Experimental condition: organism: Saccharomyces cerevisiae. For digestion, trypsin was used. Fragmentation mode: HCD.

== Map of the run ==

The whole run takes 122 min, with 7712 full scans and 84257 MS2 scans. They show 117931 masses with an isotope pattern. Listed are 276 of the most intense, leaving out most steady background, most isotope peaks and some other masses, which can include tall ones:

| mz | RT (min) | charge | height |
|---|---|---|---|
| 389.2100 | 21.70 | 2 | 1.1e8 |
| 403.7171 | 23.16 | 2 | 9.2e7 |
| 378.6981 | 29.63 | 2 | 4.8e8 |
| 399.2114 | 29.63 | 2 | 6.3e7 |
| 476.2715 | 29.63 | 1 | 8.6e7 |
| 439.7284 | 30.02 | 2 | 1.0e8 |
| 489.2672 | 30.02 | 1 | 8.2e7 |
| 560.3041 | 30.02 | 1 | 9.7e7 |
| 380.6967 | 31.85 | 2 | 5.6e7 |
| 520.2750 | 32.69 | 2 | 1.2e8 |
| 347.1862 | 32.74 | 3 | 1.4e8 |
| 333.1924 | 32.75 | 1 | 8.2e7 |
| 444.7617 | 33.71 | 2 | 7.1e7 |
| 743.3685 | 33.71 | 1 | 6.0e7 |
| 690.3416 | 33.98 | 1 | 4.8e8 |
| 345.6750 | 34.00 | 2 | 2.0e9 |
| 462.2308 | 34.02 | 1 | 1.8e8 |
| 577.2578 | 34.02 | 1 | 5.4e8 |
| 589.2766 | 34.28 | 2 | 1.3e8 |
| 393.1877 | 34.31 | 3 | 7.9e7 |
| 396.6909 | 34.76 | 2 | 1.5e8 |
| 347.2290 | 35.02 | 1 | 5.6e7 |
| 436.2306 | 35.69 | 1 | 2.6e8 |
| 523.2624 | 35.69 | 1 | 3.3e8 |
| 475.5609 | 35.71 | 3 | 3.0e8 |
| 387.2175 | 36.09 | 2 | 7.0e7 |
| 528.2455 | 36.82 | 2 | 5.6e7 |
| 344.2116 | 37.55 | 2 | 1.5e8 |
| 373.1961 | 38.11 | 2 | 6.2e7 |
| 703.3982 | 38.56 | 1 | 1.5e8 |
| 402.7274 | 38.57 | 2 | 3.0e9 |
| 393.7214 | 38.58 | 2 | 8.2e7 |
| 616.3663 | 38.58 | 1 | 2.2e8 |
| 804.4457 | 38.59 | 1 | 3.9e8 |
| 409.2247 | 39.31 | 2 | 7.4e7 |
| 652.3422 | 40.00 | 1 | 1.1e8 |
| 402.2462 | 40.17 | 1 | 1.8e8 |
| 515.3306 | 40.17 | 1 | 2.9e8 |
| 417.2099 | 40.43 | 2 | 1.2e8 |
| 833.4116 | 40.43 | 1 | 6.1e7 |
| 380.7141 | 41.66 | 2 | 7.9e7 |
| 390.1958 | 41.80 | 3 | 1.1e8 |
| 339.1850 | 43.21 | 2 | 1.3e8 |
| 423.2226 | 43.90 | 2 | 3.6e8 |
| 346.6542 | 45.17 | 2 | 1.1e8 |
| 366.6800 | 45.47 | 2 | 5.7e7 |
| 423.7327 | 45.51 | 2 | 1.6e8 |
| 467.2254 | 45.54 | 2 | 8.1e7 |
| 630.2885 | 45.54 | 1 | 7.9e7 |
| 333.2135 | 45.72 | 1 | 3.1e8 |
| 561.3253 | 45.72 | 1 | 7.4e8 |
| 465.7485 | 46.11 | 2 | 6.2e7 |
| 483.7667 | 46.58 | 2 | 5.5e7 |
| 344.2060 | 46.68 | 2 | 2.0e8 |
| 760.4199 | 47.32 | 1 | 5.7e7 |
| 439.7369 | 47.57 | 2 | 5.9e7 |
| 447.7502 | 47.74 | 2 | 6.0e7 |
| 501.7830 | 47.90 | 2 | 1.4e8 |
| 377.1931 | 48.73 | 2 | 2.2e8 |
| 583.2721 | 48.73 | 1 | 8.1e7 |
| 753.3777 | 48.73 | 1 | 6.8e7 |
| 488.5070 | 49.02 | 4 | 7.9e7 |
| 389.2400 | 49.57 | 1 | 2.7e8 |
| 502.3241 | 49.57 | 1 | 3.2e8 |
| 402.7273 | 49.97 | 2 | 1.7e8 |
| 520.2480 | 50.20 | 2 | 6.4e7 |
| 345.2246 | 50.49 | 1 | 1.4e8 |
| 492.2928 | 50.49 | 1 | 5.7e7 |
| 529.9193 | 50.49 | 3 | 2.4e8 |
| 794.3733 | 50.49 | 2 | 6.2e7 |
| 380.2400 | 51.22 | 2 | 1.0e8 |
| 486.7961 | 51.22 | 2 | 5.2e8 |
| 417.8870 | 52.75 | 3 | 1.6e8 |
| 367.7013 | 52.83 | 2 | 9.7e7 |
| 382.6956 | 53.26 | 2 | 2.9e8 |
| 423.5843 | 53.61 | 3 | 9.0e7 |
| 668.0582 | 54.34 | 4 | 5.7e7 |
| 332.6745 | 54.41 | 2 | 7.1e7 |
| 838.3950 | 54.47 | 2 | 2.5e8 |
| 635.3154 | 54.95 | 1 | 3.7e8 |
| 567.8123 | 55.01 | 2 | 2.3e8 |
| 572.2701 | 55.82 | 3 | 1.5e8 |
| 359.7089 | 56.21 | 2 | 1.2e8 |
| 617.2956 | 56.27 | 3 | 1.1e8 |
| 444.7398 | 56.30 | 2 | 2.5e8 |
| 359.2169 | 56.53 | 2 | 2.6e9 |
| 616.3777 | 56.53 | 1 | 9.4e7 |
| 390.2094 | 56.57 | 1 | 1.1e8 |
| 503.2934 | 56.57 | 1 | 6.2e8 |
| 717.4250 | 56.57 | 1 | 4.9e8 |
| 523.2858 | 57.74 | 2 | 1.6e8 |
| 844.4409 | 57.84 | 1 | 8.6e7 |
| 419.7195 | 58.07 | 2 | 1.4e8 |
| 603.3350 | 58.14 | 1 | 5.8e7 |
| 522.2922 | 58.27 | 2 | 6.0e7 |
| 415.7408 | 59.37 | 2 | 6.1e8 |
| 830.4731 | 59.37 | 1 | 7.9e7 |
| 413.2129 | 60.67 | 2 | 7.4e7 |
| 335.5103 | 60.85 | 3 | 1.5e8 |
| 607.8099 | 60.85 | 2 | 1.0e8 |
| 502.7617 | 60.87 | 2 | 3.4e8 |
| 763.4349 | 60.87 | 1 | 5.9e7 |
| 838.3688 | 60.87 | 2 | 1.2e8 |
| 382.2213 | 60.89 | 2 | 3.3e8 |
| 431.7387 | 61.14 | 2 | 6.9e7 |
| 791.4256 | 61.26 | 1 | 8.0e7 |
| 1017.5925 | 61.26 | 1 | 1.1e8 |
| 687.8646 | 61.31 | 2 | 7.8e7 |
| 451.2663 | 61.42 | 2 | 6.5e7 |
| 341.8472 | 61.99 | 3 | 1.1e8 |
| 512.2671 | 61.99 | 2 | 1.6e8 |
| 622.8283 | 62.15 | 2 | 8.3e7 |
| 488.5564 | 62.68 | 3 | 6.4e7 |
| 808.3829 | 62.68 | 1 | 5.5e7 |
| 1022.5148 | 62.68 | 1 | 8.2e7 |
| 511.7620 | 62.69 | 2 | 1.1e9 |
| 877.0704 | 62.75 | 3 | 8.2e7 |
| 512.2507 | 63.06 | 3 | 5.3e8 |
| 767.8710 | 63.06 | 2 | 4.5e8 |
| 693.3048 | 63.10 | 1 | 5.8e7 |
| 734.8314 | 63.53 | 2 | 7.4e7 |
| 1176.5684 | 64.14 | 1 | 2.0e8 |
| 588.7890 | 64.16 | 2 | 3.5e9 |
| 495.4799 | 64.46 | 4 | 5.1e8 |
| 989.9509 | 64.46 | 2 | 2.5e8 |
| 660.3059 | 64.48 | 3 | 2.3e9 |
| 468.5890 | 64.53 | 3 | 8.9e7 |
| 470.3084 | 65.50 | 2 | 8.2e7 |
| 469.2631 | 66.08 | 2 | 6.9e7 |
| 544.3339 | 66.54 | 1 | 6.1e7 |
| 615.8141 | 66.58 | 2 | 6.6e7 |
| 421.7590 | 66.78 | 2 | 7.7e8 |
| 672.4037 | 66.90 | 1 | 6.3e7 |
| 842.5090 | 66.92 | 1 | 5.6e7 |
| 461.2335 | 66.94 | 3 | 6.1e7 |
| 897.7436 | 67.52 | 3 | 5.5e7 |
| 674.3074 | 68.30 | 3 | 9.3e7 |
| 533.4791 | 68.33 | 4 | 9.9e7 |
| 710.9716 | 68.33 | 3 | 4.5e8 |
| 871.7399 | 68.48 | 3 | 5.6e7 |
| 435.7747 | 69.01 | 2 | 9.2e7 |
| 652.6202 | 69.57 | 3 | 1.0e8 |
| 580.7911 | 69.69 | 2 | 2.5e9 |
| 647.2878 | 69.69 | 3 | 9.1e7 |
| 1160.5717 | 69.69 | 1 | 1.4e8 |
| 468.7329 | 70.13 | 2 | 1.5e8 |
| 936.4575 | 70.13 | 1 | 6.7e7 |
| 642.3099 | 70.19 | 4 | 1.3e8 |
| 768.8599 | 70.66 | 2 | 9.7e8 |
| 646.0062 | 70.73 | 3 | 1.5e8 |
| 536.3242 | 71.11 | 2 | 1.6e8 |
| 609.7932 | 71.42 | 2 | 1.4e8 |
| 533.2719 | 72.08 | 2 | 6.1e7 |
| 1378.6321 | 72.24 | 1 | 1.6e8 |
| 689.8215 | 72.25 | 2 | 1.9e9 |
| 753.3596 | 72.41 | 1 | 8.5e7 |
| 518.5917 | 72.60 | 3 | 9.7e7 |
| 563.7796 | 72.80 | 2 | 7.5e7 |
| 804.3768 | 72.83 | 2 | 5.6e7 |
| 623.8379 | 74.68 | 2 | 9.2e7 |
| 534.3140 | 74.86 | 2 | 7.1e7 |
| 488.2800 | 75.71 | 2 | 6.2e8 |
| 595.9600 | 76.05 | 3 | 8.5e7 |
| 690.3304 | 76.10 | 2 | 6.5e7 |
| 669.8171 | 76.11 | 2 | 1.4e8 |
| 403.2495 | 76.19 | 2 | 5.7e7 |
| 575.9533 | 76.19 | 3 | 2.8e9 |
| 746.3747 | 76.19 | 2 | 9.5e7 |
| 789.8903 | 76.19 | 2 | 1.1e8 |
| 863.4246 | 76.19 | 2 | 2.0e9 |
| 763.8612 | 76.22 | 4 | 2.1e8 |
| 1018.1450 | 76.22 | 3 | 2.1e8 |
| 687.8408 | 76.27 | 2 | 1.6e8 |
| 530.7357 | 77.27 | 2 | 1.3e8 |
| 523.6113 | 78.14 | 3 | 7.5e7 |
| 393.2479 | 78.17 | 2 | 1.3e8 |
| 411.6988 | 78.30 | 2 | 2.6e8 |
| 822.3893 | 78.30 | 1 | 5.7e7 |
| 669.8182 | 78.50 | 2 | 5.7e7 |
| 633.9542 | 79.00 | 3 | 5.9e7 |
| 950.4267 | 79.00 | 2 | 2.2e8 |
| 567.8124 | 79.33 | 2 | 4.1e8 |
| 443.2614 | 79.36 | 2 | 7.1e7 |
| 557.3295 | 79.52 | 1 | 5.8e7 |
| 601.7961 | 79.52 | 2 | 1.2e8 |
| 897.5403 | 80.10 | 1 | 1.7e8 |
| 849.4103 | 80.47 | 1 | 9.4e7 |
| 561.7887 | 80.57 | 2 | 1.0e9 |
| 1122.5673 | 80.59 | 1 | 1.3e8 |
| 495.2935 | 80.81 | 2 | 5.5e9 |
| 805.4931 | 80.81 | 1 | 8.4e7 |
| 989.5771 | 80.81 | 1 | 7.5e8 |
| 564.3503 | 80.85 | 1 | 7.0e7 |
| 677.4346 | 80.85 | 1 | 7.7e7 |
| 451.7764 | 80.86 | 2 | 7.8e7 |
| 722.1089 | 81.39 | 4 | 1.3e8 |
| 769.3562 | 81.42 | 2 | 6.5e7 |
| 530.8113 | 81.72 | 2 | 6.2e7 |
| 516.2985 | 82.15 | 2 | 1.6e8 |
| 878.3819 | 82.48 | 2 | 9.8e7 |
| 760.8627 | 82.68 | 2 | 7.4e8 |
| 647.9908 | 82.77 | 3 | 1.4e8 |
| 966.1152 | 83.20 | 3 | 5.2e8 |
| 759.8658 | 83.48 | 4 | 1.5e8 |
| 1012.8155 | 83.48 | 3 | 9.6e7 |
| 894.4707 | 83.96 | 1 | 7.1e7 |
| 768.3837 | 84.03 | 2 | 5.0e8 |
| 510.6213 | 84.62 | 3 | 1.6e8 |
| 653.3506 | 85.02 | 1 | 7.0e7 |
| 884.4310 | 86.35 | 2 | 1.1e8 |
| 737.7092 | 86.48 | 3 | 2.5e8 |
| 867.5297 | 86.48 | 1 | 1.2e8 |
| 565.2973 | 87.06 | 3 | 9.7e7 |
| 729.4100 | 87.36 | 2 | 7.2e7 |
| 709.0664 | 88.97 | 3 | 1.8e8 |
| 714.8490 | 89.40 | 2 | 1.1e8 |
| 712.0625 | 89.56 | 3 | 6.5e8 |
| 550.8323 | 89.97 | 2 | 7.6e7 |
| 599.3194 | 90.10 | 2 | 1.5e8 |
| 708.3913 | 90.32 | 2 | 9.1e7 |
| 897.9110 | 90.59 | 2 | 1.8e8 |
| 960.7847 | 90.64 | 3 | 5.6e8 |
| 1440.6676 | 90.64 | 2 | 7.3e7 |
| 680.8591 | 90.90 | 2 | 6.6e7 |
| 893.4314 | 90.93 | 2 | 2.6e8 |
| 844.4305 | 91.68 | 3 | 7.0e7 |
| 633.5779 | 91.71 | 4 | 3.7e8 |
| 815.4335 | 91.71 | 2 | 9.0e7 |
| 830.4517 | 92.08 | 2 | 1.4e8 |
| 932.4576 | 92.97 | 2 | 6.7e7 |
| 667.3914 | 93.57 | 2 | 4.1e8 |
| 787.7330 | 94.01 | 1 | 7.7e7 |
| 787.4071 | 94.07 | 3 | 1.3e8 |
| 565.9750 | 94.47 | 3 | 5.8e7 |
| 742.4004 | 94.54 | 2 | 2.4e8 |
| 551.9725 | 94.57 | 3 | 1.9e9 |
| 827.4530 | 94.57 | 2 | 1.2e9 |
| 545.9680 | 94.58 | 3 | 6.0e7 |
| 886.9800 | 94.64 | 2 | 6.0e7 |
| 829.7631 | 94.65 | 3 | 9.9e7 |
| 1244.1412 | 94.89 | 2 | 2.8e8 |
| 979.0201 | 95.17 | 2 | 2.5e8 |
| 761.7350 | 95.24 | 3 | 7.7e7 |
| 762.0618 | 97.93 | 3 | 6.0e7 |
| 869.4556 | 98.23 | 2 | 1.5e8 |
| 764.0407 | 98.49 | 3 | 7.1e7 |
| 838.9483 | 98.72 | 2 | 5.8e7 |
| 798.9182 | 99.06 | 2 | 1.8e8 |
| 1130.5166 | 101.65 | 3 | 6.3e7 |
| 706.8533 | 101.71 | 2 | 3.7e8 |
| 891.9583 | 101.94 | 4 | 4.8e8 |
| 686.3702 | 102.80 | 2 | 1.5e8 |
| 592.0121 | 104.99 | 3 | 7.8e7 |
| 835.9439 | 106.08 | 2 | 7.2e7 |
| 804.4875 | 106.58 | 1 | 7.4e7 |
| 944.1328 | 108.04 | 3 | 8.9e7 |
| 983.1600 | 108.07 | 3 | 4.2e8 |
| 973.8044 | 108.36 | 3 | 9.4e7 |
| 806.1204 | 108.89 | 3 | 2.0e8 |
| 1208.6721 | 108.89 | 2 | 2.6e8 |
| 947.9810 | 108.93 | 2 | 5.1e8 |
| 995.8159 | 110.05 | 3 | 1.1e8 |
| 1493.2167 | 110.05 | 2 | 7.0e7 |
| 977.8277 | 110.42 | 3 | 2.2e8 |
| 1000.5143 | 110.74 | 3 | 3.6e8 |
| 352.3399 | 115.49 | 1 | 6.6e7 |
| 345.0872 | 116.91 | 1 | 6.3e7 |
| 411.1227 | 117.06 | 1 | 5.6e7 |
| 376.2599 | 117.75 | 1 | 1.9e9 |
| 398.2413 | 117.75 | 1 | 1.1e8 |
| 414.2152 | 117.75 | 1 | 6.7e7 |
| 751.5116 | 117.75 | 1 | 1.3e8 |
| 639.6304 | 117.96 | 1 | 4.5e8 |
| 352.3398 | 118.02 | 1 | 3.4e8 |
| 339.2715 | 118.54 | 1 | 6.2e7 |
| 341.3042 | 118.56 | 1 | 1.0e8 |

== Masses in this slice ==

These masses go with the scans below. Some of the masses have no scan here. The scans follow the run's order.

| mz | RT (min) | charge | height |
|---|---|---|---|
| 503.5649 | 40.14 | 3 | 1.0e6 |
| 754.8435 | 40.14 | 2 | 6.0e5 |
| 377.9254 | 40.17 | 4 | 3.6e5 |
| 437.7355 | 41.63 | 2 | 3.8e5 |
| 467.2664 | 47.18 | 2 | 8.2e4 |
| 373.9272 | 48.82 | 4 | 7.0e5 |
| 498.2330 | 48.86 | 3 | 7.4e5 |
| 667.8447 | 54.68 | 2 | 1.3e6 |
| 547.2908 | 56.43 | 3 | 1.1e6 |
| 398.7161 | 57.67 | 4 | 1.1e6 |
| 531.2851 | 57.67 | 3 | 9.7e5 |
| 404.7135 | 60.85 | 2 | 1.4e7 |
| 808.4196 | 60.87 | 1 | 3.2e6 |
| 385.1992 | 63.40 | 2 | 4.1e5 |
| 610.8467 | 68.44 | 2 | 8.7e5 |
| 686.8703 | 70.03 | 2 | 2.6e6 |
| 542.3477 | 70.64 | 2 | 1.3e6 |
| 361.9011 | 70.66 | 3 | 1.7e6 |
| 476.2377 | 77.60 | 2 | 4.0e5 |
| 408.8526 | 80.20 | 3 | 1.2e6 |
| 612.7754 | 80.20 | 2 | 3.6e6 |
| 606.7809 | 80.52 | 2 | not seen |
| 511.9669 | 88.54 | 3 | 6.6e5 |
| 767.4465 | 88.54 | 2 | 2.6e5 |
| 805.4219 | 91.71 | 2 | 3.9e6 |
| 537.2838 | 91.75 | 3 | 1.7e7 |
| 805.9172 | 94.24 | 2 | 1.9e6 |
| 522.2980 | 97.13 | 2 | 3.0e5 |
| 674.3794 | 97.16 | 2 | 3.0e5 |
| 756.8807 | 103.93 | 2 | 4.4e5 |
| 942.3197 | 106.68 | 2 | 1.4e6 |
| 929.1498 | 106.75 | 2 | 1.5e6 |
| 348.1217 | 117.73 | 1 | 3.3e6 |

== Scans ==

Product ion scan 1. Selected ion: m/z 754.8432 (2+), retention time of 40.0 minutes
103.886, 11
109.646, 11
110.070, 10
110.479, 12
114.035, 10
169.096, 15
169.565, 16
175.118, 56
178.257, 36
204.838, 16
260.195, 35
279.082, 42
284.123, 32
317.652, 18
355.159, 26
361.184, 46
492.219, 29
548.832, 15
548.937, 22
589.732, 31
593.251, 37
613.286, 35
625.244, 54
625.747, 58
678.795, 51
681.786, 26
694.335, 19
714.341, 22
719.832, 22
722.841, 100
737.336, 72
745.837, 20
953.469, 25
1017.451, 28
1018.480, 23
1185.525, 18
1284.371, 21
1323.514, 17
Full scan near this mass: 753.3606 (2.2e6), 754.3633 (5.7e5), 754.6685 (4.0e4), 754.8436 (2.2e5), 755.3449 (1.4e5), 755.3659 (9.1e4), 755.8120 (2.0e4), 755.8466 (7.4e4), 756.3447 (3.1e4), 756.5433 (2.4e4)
Best match: APDAHADM(+15.99)GTHEIK - 90%
Identified fragments:
110.07 immonium H
169.10 b2+
260.20 y2+
284.12 b3+
355.16 b4+
492.22 b5+
613.29 y11++
625.24 b12++
625.75 b12++ M+1
681.79 b13++
722.84 p-CH4SO++
745.84 p-H2O++
1017.45 y9+

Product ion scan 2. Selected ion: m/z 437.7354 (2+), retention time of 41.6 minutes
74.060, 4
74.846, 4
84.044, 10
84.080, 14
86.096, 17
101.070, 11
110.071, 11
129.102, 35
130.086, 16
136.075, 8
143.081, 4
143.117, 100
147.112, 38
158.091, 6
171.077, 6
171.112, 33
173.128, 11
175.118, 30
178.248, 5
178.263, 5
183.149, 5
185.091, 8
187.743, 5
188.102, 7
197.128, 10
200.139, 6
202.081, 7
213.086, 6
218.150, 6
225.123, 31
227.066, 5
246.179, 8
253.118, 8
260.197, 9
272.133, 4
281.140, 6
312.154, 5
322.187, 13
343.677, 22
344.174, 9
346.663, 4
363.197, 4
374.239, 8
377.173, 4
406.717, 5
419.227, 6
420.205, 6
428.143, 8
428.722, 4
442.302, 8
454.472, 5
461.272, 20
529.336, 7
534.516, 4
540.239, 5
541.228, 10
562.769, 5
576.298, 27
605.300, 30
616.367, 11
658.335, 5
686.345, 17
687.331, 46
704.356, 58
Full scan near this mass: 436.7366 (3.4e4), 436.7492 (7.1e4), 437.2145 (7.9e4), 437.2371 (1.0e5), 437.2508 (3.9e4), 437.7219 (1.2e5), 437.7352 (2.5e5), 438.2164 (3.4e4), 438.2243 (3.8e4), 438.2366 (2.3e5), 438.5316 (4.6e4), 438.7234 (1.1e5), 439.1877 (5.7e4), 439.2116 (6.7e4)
Best match: AVQDSNLK - 99%
Identified fragments:
84.04 immonium Q-NH3
84.08 immonium K-NH3
86.10 immonium L/I
101.07 immonium Q
129.10 y1-H2O+
130.09 y1-NH3+
143.12 a2+
147.11 y1+
171.11 b2+
202.08 int SN
260.20 y2+
343.68 y6-H2O++
374.24 y3+
461.27 y4+
576.30 y5+
686.35 y6-H2O+
687.33 y6-NH3+
704.36 y6+

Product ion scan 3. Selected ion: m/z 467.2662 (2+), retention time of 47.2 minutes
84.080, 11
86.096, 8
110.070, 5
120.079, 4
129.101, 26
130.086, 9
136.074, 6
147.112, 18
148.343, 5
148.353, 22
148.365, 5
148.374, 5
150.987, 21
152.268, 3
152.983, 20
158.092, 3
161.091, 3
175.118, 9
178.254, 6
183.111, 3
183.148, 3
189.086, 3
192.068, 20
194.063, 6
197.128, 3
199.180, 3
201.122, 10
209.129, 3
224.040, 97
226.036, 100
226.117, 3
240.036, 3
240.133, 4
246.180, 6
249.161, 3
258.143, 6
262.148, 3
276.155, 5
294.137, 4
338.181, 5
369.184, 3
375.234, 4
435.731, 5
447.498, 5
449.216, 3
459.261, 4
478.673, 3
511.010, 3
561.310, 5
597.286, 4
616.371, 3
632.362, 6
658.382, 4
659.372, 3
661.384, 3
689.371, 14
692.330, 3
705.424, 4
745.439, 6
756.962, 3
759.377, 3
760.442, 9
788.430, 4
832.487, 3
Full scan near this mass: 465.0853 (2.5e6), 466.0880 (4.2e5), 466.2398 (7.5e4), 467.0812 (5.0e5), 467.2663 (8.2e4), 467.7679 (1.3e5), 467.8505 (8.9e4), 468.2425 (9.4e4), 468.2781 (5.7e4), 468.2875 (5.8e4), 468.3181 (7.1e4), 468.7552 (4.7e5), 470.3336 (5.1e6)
Best match: TSLLKDEK - 90%
Identified fragments:
84.08 immonium K-NH3
86.10 immonium L/I
129.10 y1-H2O+
130.09 y1-NH3+
147.11 y1+
161.09 a2+
189.09 b2+
258.14 y2-H2O+
276.16 y2+
632.36 y5+
658.38 b6+
745.44 y6+
832.49 y7+

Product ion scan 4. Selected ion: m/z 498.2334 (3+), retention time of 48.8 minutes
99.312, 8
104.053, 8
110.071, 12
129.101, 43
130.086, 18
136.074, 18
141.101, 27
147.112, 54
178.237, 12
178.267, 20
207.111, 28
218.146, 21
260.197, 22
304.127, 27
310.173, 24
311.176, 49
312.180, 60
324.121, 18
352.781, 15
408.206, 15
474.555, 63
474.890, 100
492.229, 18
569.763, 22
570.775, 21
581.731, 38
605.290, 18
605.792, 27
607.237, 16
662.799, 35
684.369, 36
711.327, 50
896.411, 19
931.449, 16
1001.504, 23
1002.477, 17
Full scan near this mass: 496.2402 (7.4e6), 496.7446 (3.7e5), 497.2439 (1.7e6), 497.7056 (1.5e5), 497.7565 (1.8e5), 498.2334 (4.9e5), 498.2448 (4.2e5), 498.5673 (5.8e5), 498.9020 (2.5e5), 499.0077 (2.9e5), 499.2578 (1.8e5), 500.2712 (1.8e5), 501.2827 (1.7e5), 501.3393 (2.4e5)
Against scan 1, the neutral mass is about 15.99 Da lighter. Recurring here: that scan's b5+ and y2+. Shifted by that mass, divided by the ion's charge: scan 1's y11++ to 605.29.
Best match: APDAHADMGTHEIK - 99%
Identified fragments:
104.05 immonium M
110.07 immonium H
129.10 y1-H2O+
130.09 y1-NH3+
141.10 a2+
147.11 y1+
260.20 y2+
408.21 y7++
474.56 y13+++
474.89 y13+++ M+1
492.23 b5+
569.76 y10++
605.29 y11++
662.80 y12++
684.37 y6+
711.33 y13++

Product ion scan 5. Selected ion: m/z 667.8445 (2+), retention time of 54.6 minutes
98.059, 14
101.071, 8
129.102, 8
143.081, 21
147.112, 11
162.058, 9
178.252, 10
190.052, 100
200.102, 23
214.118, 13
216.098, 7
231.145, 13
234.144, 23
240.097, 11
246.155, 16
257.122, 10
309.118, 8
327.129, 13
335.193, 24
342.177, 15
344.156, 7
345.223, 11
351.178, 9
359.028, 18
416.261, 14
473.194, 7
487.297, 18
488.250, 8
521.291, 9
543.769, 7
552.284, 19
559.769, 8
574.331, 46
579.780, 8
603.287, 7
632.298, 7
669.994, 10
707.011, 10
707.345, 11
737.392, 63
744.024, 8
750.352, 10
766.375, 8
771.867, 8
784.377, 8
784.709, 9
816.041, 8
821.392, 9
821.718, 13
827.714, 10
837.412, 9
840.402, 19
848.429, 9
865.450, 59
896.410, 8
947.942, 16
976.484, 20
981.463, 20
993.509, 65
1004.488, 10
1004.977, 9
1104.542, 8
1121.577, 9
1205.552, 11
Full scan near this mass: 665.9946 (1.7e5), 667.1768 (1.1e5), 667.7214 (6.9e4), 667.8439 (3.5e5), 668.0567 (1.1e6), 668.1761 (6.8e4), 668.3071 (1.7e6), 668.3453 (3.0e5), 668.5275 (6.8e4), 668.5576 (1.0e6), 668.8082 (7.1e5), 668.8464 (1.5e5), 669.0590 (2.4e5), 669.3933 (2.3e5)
Best match: QAAASHAPSLPER - 85%; other - 15%
Identified fragments:
101.07 a1+
200.10 b2+
342.18 b4+
488.25 y9-H2O++
821.39 b9+
976.48 y9-NH3+
993.51 y9+

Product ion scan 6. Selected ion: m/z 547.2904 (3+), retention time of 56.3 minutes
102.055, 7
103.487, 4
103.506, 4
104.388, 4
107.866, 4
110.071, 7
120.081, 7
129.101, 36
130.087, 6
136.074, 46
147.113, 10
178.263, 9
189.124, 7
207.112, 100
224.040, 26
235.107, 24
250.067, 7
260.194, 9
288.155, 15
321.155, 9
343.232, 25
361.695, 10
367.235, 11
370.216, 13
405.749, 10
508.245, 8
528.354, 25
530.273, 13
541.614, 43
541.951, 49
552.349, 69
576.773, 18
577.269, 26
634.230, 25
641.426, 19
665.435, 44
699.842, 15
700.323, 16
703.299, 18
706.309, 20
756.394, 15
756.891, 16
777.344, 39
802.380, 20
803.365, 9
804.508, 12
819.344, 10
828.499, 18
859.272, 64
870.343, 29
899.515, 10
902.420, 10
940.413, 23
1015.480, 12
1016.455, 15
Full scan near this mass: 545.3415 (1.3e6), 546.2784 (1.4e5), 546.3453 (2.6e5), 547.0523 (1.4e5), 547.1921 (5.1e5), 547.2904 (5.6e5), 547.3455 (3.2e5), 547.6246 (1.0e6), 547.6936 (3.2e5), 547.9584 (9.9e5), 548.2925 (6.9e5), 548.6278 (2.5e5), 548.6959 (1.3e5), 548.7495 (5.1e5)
Best match: KLFVHNVVC[+71.0371]HAC[+71.0371]K - 90%
Identified fragments:
110.07 immonium H
120.08 immonium F
129.10 y1-H2O+
130.09 y1-NH3+
147.11 y1+
321.16 y2+
370.22 b6++
508.25 y8++
541.61 p-NH3+++
541.95 p-NH3+++ M+1
576.77 y9++
699.84 y11++
703.30 y5+
756.39 y12++
756.89 y12++ M+1
802.38 y6+
1015.48 y8+

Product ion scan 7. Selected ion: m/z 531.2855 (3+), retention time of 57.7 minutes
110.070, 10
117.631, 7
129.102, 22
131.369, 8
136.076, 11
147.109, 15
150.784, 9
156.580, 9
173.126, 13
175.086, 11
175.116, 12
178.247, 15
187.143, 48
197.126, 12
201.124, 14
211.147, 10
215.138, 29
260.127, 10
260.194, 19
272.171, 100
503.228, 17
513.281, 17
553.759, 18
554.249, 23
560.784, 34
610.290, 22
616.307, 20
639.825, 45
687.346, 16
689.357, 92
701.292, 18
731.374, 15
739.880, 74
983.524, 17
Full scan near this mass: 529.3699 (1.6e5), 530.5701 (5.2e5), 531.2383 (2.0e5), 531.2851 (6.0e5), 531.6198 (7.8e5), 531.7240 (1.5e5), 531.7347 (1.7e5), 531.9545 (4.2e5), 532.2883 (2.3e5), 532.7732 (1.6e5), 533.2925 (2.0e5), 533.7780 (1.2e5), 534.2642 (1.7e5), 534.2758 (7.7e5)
Best match: ITVGTHEENTHLIK - 99%
Identified fragments:
110.07 immonium H
129.10 y1-H2O+
173.13 int TV-CO
187.14 y3++
197.13 b2-H2O+
201.12 int TV
215.14 b2+
260.19 y2+
560.78 y9++
610.29 b11++
639.83 y11++
689.36 y12++
731.37 y13-NH3++
739.88 y13++
983.52 y8+

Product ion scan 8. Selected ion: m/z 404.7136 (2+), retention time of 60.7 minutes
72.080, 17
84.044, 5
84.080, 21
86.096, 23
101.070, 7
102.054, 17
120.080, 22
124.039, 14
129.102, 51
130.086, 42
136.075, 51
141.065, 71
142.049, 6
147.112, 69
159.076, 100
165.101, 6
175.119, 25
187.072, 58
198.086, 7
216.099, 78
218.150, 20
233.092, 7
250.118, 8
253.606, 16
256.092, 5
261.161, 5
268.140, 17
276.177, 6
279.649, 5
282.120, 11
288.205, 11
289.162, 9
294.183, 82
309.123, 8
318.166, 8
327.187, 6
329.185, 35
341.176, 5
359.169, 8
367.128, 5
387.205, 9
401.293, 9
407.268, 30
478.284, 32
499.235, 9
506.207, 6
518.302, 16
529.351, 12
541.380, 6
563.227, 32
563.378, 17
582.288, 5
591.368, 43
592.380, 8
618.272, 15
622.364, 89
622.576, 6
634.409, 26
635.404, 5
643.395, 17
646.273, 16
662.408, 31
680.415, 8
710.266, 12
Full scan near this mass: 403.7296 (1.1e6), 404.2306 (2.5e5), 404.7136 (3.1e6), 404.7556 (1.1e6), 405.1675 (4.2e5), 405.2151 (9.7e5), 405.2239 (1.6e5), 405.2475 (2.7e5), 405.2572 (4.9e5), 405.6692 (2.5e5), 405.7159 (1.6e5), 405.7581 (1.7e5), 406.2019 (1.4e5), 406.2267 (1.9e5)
Best match: GESQIFK - 90%
Identified fragments:
84.04 immonium E-H2O
84.08 immonium K-NH3
86.10 immonium L/I
101.07 immonium Q
102.05 immonium E
120.08 immonium F
129.10 y1-H2O+
130.09 y1-NH3+
147.11 y1+
159.08 a2+
187.07 b2+
256.09 b3-H2O+
294.18 y2+
329.19 int SQI
407.27 y3+
518.30 y4-NH3+
622.36 y5+

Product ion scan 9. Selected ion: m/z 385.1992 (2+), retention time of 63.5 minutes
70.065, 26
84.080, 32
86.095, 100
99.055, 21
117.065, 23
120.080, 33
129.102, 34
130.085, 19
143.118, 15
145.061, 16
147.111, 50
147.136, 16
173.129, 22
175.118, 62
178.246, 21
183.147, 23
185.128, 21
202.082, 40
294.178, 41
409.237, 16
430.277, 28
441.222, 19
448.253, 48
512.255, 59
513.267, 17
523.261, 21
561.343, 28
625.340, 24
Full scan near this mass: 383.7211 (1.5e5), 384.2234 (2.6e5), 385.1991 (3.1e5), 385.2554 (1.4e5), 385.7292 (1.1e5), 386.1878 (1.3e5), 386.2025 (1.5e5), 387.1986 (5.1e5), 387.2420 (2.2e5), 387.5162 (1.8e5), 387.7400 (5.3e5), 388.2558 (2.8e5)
Best match: GSLAM(+15.99)FK - 99%
Identified fragments:
84.08 immonium K-NH3
86.10 immonium L/I
117.07 a2+
120.08 immonium F
129.10 y1-H2O+
130.09 y1-NH3+
145.06 b2+
147.11 y1+
185.13 int LA
294.18 y2+
441.22 y3+
448.25 y4-CH4SO+
512.26 y4+
561.34 y5-CH4SO+
625.34 y5+

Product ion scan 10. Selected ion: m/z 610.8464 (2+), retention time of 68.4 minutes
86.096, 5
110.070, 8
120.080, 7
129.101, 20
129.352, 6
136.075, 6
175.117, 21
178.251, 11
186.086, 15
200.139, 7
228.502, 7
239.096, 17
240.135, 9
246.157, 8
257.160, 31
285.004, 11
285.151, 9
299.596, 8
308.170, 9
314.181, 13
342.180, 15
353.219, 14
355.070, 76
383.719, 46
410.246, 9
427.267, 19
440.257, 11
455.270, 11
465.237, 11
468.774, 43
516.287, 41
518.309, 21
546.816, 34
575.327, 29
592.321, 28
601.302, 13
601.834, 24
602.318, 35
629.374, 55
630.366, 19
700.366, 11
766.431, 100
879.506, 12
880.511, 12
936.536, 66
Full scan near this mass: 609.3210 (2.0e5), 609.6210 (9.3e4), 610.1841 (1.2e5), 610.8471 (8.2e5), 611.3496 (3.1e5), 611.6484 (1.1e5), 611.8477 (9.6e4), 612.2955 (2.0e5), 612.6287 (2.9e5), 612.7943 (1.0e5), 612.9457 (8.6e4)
Best match: AGGVGLHINNIR - 99%
Identified fragments:
86.10 immonium L/I
110.07 immonium H
175.12 y1+
186.09 b3+
257.16 a4+
285.15 b4+
308.17 int GLH
314.18 a5+
342.18 b5+
383.72 y6++
427.27 a6+
440.26 y7++
455.27 b6+
468.77 y8++
516.29 y4+
518.31 y9++
546.82 y10++
575.33 y11++
592.32 b7+
601.83 p-H2O++
629.37 y5+
766.43 y6+
879.51 y7+
880.51 y7+ M+1
936.54 y8+

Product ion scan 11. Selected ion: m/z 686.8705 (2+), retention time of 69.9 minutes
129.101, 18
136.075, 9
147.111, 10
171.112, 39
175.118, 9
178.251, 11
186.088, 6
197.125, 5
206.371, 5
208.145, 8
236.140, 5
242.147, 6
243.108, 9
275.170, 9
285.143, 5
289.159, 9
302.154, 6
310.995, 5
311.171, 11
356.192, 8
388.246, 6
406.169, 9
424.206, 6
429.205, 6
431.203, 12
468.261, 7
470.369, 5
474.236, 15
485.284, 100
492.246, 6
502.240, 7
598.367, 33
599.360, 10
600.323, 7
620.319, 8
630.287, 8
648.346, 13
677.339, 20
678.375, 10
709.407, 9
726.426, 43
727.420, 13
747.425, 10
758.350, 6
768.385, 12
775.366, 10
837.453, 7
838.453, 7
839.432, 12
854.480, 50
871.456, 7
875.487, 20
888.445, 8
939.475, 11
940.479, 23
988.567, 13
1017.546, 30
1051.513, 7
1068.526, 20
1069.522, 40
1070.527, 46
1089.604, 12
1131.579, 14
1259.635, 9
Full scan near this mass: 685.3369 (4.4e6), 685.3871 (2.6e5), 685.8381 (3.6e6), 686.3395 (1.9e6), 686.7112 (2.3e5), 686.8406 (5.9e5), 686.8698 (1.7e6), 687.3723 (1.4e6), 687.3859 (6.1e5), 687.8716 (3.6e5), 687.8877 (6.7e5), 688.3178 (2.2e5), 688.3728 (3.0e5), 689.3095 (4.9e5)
Best match: LGANYQQLPVNR - 99%
Identified fragments:
136.08 immonium Y
171.11 b2+
175.12 y1+
186.09 int AN
242.15 b3+
243.11 int GAN
289.16 y2+
311.17 int PVN
356.19 b4+
406.17 int NYQ
468.26 y4-NH3+
485.28 y4+
598.37 y5+
630.29 b6-NH3+
709.41 y6-NH3+
726.43 y6+
758.35 b7-NH3+
775.37 b7+
837.45 y7-NH3+
854.48 y7+
888.45 b8+
1017.55 y8+
1131.58 y9+
1259.64 y11+

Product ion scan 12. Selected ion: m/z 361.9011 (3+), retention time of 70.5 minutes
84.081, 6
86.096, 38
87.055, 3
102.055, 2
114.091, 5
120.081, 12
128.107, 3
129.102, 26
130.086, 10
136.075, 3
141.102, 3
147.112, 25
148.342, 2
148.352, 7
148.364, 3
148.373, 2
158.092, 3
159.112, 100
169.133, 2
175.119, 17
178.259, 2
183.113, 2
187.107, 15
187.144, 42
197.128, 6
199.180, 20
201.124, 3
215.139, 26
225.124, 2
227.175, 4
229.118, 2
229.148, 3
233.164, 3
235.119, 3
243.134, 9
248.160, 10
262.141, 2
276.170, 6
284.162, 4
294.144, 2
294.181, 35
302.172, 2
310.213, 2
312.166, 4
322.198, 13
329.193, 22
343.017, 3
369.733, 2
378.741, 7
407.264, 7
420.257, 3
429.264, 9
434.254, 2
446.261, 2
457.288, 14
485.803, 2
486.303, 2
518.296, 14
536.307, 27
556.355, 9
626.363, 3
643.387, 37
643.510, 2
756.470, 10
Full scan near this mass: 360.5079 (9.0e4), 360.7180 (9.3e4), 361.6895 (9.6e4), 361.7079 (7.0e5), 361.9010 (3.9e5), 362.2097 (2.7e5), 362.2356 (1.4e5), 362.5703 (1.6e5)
Best match: LLTLSVKPGR - 99%
Identified fragments:
84.08 immonium K-NH3
86.10 immonium L/I
158.09 y1-NH3+
175.12 y1+
199.18 a2+
227.18 b2+
229.15 y4++
284.16 int TLS-H2O
302.17 int TLS
310.21 b3-H2O+
312.17 y3-NH3+
322.20 y6++
329.19 y3+
369.73 y7-H2O++
378.74 y7++
420.26 y8-H2O++
429.26 y8++
457.29 y4+
485.80 y9++
486.30 y9++ M+1
556.36 y5+
626.36 y6-NH3+
643.39 y6+
756.47 y7+

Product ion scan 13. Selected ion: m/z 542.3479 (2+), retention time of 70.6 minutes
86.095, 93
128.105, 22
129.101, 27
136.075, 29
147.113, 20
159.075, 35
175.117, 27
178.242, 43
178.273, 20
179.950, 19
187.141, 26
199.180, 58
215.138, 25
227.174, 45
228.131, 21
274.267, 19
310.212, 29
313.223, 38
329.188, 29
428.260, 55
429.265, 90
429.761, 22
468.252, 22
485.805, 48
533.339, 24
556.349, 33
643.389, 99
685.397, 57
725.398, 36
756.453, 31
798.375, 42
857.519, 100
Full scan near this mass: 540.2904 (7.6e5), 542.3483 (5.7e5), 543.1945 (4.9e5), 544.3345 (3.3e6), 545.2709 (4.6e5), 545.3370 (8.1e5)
The same neutral mass as scan 12, in a different charge state and at about the same time. Recurring here: scan 12's b2+, y1+, y3+, y5+, y6+, y8++ and y9++.
Best match: LLTLSVKPGR - 98%
Identified fragments:
86.10 immonium L/I
175.12 y1+
187.14 int LT-CO
199.18 a2+
215.14 int LT
227.17 b2+
310.21 b3-H2O+
329.19 y3+
429.27 y8++
485.81 y9++
533.34 p-H2O++
556.35 y5+
643.39 y6+
857.52 y8+

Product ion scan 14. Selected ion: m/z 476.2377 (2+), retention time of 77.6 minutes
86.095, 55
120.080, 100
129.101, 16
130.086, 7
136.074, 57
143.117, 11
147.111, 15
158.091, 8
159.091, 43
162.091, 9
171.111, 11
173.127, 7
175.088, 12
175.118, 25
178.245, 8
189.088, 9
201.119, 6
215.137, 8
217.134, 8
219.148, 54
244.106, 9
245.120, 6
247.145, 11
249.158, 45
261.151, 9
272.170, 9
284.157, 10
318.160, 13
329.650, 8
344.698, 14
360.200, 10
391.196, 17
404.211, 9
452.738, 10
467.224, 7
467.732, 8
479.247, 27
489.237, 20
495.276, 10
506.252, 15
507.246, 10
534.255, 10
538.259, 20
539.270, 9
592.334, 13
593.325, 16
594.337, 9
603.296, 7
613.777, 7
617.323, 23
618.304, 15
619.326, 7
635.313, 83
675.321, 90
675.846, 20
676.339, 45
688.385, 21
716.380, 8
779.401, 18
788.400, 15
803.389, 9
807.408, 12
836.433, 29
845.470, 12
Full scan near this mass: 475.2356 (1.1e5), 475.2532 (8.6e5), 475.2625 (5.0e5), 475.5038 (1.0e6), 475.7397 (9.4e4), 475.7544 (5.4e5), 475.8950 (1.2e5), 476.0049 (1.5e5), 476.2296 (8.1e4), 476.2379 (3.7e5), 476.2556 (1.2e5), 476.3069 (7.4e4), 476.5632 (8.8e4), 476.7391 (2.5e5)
Best match: YLWENAR - 80%; other - 20%
Identified fragments:
86.10 immonium L/I
136.07 immonium Y
158.09 y1-NH3+
159.09 immonium W
175.12 y1+
245.12 y4++
249.16 a2+
329.65 y5-NH3++
360.20 y3+
467.22 p-H2O++
467.73 p-NH3++
489.24 y4+
675.32 y5+
788.40 y6+

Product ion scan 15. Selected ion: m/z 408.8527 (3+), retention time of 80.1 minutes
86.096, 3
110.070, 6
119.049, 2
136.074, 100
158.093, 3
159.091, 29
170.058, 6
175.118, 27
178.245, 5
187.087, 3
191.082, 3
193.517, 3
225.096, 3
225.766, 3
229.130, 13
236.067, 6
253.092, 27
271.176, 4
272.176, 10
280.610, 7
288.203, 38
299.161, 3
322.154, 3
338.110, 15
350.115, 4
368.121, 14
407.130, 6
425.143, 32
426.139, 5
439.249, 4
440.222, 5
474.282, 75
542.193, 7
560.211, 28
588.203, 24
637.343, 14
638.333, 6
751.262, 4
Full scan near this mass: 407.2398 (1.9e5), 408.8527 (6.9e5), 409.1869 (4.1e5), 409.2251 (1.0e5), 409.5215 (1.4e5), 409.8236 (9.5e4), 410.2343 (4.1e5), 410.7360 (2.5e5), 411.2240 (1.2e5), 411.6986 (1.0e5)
Best match: DHDGYYWIR - 99%
Identified fragments:
86.10 immonium L/I
110.07 immonium H
136.07 immonium Y
158.09 y1-NH3+
159.09 immonium W
175.12 y1+
225.10 a2+
229.13 y3-NH3++
253.09 b2+
271.18 y2-NH3+
288.20 y2+
368.12 b3+
407.13 b4-H2O+
425.14 b4+
474.28 y3+
560.21 a5+
588.20 b5+
637.34 y4+
751.26 b6+

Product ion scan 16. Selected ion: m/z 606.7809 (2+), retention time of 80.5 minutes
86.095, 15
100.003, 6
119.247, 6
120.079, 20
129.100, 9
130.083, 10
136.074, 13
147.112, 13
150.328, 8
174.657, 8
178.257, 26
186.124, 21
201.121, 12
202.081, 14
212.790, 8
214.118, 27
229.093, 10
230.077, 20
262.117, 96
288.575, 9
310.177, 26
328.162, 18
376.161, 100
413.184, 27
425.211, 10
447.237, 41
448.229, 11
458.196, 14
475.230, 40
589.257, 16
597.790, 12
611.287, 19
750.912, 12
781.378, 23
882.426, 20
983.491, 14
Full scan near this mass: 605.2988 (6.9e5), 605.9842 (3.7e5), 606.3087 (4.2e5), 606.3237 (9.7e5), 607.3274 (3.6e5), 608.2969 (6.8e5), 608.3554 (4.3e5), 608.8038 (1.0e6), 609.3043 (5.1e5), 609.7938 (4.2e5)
Best match: NDTTGIWDYK - 99%
Identified fragments:
86.10 immonium L/I
129.10 y1-H2O+
136.07 immonium Y
147.11 y1+
202.08 a2+
230.08 b2+
310.18 y2+
425.21 y3+
611.29 y4+
781.38 y6+
882.43 y7+
983.49 y8+

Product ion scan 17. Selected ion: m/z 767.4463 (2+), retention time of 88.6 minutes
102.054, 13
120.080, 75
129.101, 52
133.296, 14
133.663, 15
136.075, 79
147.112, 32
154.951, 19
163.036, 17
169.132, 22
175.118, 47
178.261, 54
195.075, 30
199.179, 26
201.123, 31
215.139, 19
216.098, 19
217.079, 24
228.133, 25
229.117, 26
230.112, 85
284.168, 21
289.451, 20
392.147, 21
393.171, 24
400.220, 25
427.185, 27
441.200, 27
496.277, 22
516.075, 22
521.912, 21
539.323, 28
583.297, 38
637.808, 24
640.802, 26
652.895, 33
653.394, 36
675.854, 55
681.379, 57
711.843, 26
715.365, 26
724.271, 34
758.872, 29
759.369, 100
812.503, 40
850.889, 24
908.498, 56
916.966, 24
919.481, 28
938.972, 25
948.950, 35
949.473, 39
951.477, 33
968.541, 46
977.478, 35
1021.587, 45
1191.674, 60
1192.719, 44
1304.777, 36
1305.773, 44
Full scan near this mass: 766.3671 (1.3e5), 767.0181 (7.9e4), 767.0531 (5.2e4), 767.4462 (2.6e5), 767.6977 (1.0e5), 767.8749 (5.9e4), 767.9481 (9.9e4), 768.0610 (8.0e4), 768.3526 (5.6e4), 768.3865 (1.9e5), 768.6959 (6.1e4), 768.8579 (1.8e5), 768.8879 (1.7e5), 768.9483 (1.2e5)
Best match: TQLGLLNLHLQQR - 99%
Identified fragments:
175.12 y1+
230.11 b2+
400.22 b4+
496.28 b5-NH3+
652.90 y11++
653.39 y11++ M+1
681.38 y5+
908.50 y7+
1021.59 y8+
1191.67 y10+
1304.78 y11+
1305.77 y11+ M+1

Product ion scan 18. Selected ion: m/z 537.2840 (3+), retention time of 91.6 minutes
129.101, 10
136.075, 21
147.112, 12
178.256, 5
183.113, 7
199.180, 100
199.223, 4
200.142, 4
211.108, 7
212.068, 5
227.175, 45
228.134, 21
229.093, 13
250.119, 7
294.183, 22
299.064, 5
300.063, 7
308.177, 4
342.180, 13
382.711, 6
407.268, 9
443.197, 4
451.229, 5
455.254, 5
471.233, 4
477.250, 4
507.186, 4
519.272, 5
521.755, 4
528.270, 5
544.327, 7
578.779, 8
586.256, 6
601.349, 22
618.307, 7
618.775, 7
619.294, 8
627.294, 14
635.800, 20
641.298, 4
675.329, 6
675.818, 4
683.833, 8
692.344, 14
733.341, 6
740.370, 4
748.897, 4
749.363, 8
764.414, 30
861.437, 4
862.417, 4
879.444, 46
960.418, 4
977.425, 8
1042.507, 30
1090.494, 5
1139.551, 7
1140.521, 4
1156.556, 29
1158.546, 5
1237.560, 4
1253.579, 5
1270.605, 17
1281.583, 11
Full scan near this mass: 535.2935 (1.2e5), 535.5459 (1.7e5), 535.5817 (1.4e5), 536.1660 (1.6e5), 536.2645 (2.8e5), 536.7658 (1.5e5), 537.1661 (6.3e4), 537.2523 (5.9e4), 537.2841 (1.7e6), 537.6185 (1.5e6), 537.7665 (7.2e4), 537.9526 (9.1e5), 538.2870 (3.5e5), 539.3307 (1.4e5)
Best match: ILLNNYDYGHLFK - 99%
Identified fragments:
136.08 immonium Y
147.11 y1+
199.18 a2+
200.14 int LN-CO
227.18 b2+
228.13 int LN
229.09 int NN
294.18 y2+
342.18 int LNN
382.71 y6++
407.27 y3+
507.19 int NNYD
521.76 y8++
544.33 y4+
578.78 y9++
601.35 y5+
635.80 y10++
683.83 y11-NH3++
692.34 y11++
740.37 y12-NH3++
764.41 y6+
861.44 y7-H2O+
862.42 y7-NH3+
879.44 y7+
1042.51 y8+
1156.56 y9+
1270.61 y10+

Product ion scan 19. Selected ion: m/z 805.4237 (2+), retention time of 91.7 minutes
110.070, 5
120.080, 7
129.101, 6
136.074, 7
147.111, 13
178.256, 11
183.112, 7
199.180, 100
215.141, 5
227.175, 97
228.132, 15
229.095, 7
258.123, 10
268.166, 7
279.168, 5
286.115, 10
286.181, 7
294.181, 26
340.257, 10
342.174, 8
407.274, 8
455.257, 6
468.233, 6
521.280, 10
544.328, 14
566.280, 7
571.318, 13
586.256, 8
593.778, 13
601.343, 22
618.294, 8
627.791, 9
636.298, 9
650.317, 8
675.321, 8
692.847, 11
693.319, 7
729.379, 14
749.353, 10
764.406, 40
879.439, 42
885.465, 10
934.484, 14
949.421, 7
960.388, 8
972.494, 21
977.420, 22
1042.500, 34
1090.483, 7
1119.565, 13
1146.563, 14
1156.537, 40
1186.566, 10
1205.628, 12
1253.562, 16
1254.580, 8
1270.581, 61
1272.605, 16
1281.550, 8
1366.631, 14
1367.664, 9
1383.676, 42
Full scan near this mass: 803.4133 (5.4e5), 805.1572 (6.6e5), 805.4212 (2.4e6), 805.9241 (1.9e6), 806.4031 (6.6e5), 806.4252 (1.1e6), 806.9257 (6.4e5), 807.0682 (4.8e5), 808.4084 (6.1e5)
The same neutral mass as scan 18, at another charge and at about the same time. Shared peaks include that scan's y2+, y4+, y5+, y6+, y7+, y8+, y9+ and y10+.
Best match: ILLNNYDYGHLFK - 99%
Identified fragments:
110.07 immonium H
120.08 immonium F
129.10 y1-H2O+
136.07 immonium Y
147.11 y1+
199.18 a2+
227.18 b2+
228.13 int LN
294.18 y2+
340.26 b3+
342.17 int LNN
455.26 int LLNN
544.33 y4+
593.78 b10-NH3++
601.34 y5+
650.32 b11-NH3++
764.41 y6+
879.44 y7+
1042.50 y8+
1156.54 y9+
1186.57 b10-NH3+
1253.56 y10-NH3+
1270.58 y10+
1366.63 y11-NH3+
1383.68 y11+

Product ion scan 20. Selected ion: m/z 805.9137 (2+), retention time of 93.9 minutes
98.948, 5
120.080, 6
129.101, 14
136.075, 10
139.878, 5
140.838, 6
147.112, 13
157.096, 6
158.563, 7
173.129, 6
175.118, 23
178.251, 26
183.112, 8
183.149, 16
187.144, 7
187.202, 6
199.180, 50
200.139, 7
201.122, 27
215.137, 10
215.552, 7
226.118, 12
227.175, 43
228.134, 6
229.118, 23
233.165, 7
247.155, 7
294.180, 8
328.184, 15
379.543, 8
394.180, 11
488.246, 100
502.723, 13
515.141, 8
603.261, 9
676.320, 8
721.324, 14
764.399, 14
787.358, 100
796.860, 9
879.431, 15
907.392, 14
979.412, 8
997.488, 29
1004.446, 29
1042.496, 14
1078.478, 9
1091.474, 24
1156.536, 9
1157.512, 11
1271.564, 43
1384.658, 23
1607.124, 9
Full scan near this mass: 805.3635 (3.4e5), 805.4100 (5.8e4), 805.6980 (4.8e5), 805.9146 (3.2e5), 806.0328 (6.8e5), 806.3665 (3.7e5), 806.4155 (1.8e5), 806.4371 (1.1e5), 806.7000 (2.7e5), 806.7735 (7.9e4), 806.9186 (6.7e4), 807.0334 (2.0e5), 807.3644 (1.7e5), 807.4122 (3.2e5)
Compared with scan 19, this peptide measures about 0.98 Da heavier. The peaks in common include that scan's b2+, y1+, y2+, y6+, y7+, y8+ and y9+. Moved by the same mass: scan 19's y10+ to 1271.56, y11+ to 1384.66.
Best match: ILLN(+0.98)NYDYGHLFK - 75%; ILLNN(+0.98)YDYGHLFK - 25%
Localization is not certain.
Identified fragments (best match):
120.08 immonium F
129.10 y1-H2O+
136.08 immonium Y
147.11 y1+
199.18 a2+
227.18 b2+
294.18 y2+
764.40 y6+
879.43 y7+
1042.50 y8+
1156.54 y9+
1271.56 y10+
1384.66 y11+

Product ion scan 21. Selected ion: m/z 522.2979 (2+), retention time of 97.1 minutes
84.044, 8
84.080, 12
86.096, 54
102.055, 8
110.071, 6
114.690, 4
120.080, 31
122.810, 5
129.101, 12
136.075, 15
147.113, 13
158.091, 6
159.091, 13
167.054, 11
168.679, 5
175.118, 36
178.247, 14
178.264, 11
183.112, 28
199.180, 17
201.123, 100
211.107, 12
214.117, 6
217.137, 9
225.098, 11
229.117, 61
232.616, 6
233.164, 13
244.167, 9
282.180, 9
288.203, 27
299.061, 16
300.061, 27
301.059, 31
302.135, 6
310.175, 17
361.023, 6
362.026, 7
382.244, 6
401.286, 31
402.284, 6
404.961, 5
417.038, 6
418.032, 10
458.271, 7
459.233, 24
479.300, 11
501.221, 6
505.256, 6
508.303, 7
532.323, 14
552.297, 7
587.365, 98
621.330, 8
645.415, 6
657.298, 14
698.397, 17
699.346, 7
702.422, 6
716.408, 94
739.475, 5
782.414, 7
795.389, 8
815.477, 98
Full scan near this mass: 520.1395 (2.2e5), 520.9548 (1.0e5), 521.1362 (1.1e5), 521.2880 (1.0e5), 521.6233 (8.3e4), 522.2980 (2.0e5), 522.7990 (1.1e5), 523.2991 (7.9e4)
Best match: EVVEWILR - 99%
Identified fragments:
84.04 immonium E-H2O
86.10 immonium L/I
102.06 a1+
158.09 y1-NH3+
159.09 immonium W
175.12 y1+
201.12 a2+
211.11 b2-H2O+
229.12 b2+
288.20 y2+
310.18 b3-H2O+
401.29 y3+
587.37 y4+
698.40 y5-H2O+
716.41 y5+
815.48 y6+

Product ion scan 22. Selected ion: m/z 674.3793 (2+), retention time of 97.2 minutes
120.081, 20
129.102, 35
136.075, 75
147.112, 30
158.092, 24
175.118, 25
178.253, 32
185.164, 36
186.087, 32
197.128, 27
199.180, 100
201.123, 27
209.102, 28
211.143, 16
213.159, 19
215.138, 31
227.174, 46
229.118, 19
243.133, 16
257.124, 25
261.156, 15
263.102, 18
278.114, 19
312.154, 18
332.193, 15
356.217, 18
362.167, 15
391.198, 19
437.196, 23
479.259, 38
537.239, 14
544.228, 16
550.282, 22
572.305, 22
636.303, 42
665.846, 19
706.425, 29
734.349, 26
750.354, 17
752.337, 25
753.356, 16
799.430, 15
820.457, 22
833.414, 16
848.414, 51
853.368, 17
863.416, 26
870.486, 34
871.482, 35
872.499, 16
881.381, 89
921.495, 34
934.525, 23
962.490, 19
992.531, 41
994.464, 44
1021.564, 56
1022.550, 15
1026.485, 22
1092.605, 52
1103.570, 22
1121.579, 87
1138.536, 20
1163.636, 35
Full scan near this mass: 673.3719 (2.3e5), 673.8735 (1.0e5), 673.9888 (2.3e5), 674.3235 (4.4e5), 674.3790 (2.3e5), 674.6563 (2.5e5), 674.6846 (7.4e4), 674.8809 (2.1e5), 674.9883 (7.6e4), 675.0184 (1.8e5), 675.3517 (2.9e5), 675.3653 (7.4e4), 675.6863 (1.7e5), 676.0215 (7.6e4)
Best match: IIEATDLLFQGK - 99%
Identified fragments:
120.08 immonium F
129.10 y1-H2O+
147.11 y1+
199.18 a2+
227.17 b2+
332.19 y3+
356.22 b3+
479.26 y4+
820.46 y7+
921.50 y8+
992.53 y9+
1103.57 y10-H2O+
1121.58 y10+
Probable second peptide in the scan: HAPMISDEIYNIVM(+15.99)ENK (3+, m/z 673.99): b2+ 209.10, y2+ 261.16, b4+ 437.20, b5+ 550.28, y5+ 636.30, b7+ 752.34, b8+ 881.38, b9+ 994.46, y8+ 1026.49

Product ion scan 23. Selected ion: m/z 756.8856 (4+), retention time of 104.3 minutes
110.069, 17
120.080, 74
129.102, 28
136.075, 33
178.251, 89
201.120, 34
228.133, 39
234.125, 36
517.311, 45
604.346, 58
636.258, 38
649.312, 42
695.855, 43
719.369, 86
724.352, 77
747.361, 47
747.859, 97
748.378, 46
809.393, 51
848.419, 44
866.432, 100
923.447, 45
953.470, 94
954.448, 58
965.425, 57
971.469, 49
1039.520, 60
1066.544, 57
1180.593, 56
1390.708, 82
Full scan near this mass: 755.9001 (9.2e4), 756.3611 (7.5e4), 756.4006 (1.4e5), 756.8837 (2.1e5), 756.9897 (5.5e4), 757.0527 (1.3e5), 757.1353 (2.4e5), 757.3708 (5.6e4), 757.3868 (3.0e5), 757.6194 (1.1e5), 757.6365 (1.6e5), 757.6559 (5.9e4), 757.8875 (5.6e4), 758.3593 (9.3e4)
Best match: INSNQDIHLDSFHLPINLSFDSAASIR - 90%
Identified fragments:
110.07 immonium H
120.08 immonium F
228.13 b2+
517.31 y5+
604.35 y6+
719.37 y7+
809.39 b14-NH3++
848.42 y8-H2O+
866.43 y8+
953.47 y9+
971.47 b17-NH3++
1066.54 y10+
1180.59 y11+
1390.71 y13+

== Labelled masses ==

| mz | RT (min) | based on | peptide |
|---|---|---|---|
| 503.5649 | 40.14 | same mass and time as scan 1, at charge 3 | APDAHADM(+15.99)GTHEIK |
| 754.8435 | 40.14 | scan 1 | APDAHADM(+15.99)GTHEIK |
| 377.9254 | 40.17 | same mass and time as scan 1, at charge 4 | APDAHADM(+15.99)GTHEIK |
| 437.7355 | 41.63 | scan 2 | AVQDSNLK |
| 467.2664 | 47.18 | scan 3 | TSLLKDEK |
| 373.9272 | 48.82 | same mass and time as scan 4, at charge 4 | APDAHADMGTHEIK |
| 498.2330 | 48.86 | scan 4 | APDAHADMGTHEIK |
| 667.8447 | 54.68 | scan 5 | QAAASHAPSLPER |
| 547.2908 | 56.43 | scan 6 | KLFVHNVVC[+71.0371]HAC[+71.0371]K |
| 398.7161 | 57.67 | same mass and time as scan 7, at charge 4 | ITVGTHEENTHLIK |
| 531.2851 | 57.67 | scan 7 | ITVGTHEENTHLIK |
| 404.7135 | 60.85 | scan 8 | GESQIFK |
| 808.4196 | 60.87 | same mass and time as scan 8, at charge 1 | GESQIFK |
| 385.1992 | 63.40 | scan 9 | GSLAM(+15.99)FK |
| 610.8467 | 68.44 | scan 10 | AGGVGLHINNIR |
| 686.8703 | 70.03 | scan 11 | LGANYQQLPVNR |
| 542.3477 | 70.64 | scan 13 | LLTLSVKPGR |
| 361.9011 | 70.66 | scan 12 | LLTLSVKPGR |
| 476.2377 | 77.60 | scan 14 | YLWENAR (uncertain) |
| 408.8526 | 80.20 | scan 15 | DHDGYYWIR |
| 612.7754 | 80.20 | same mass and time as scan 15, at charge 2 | DHDGYYWIR |
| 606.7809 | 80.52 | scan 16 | NDTTGIWDYK |
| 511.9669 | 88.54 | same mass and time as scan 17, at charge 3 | TQLGLLNLHLQQR |
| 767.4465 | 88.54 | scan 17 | TQLGLLNLHLQQR |
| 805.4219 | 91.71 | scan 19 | ILLNNYDYGHLFK |
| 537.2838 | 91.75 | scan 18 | ILLNNYDYGHLFK |
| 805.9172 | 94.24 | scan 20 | ILLN(+0.98)NYDYGHLFK (site uncertain) |
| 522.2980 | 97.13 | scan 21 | EVVEWILR |
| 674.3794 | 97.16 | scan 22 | IIEATDLLFQGK |
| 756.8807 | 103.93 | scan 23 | INSNQDIHLDSFHLPINLSFDSAASIR |
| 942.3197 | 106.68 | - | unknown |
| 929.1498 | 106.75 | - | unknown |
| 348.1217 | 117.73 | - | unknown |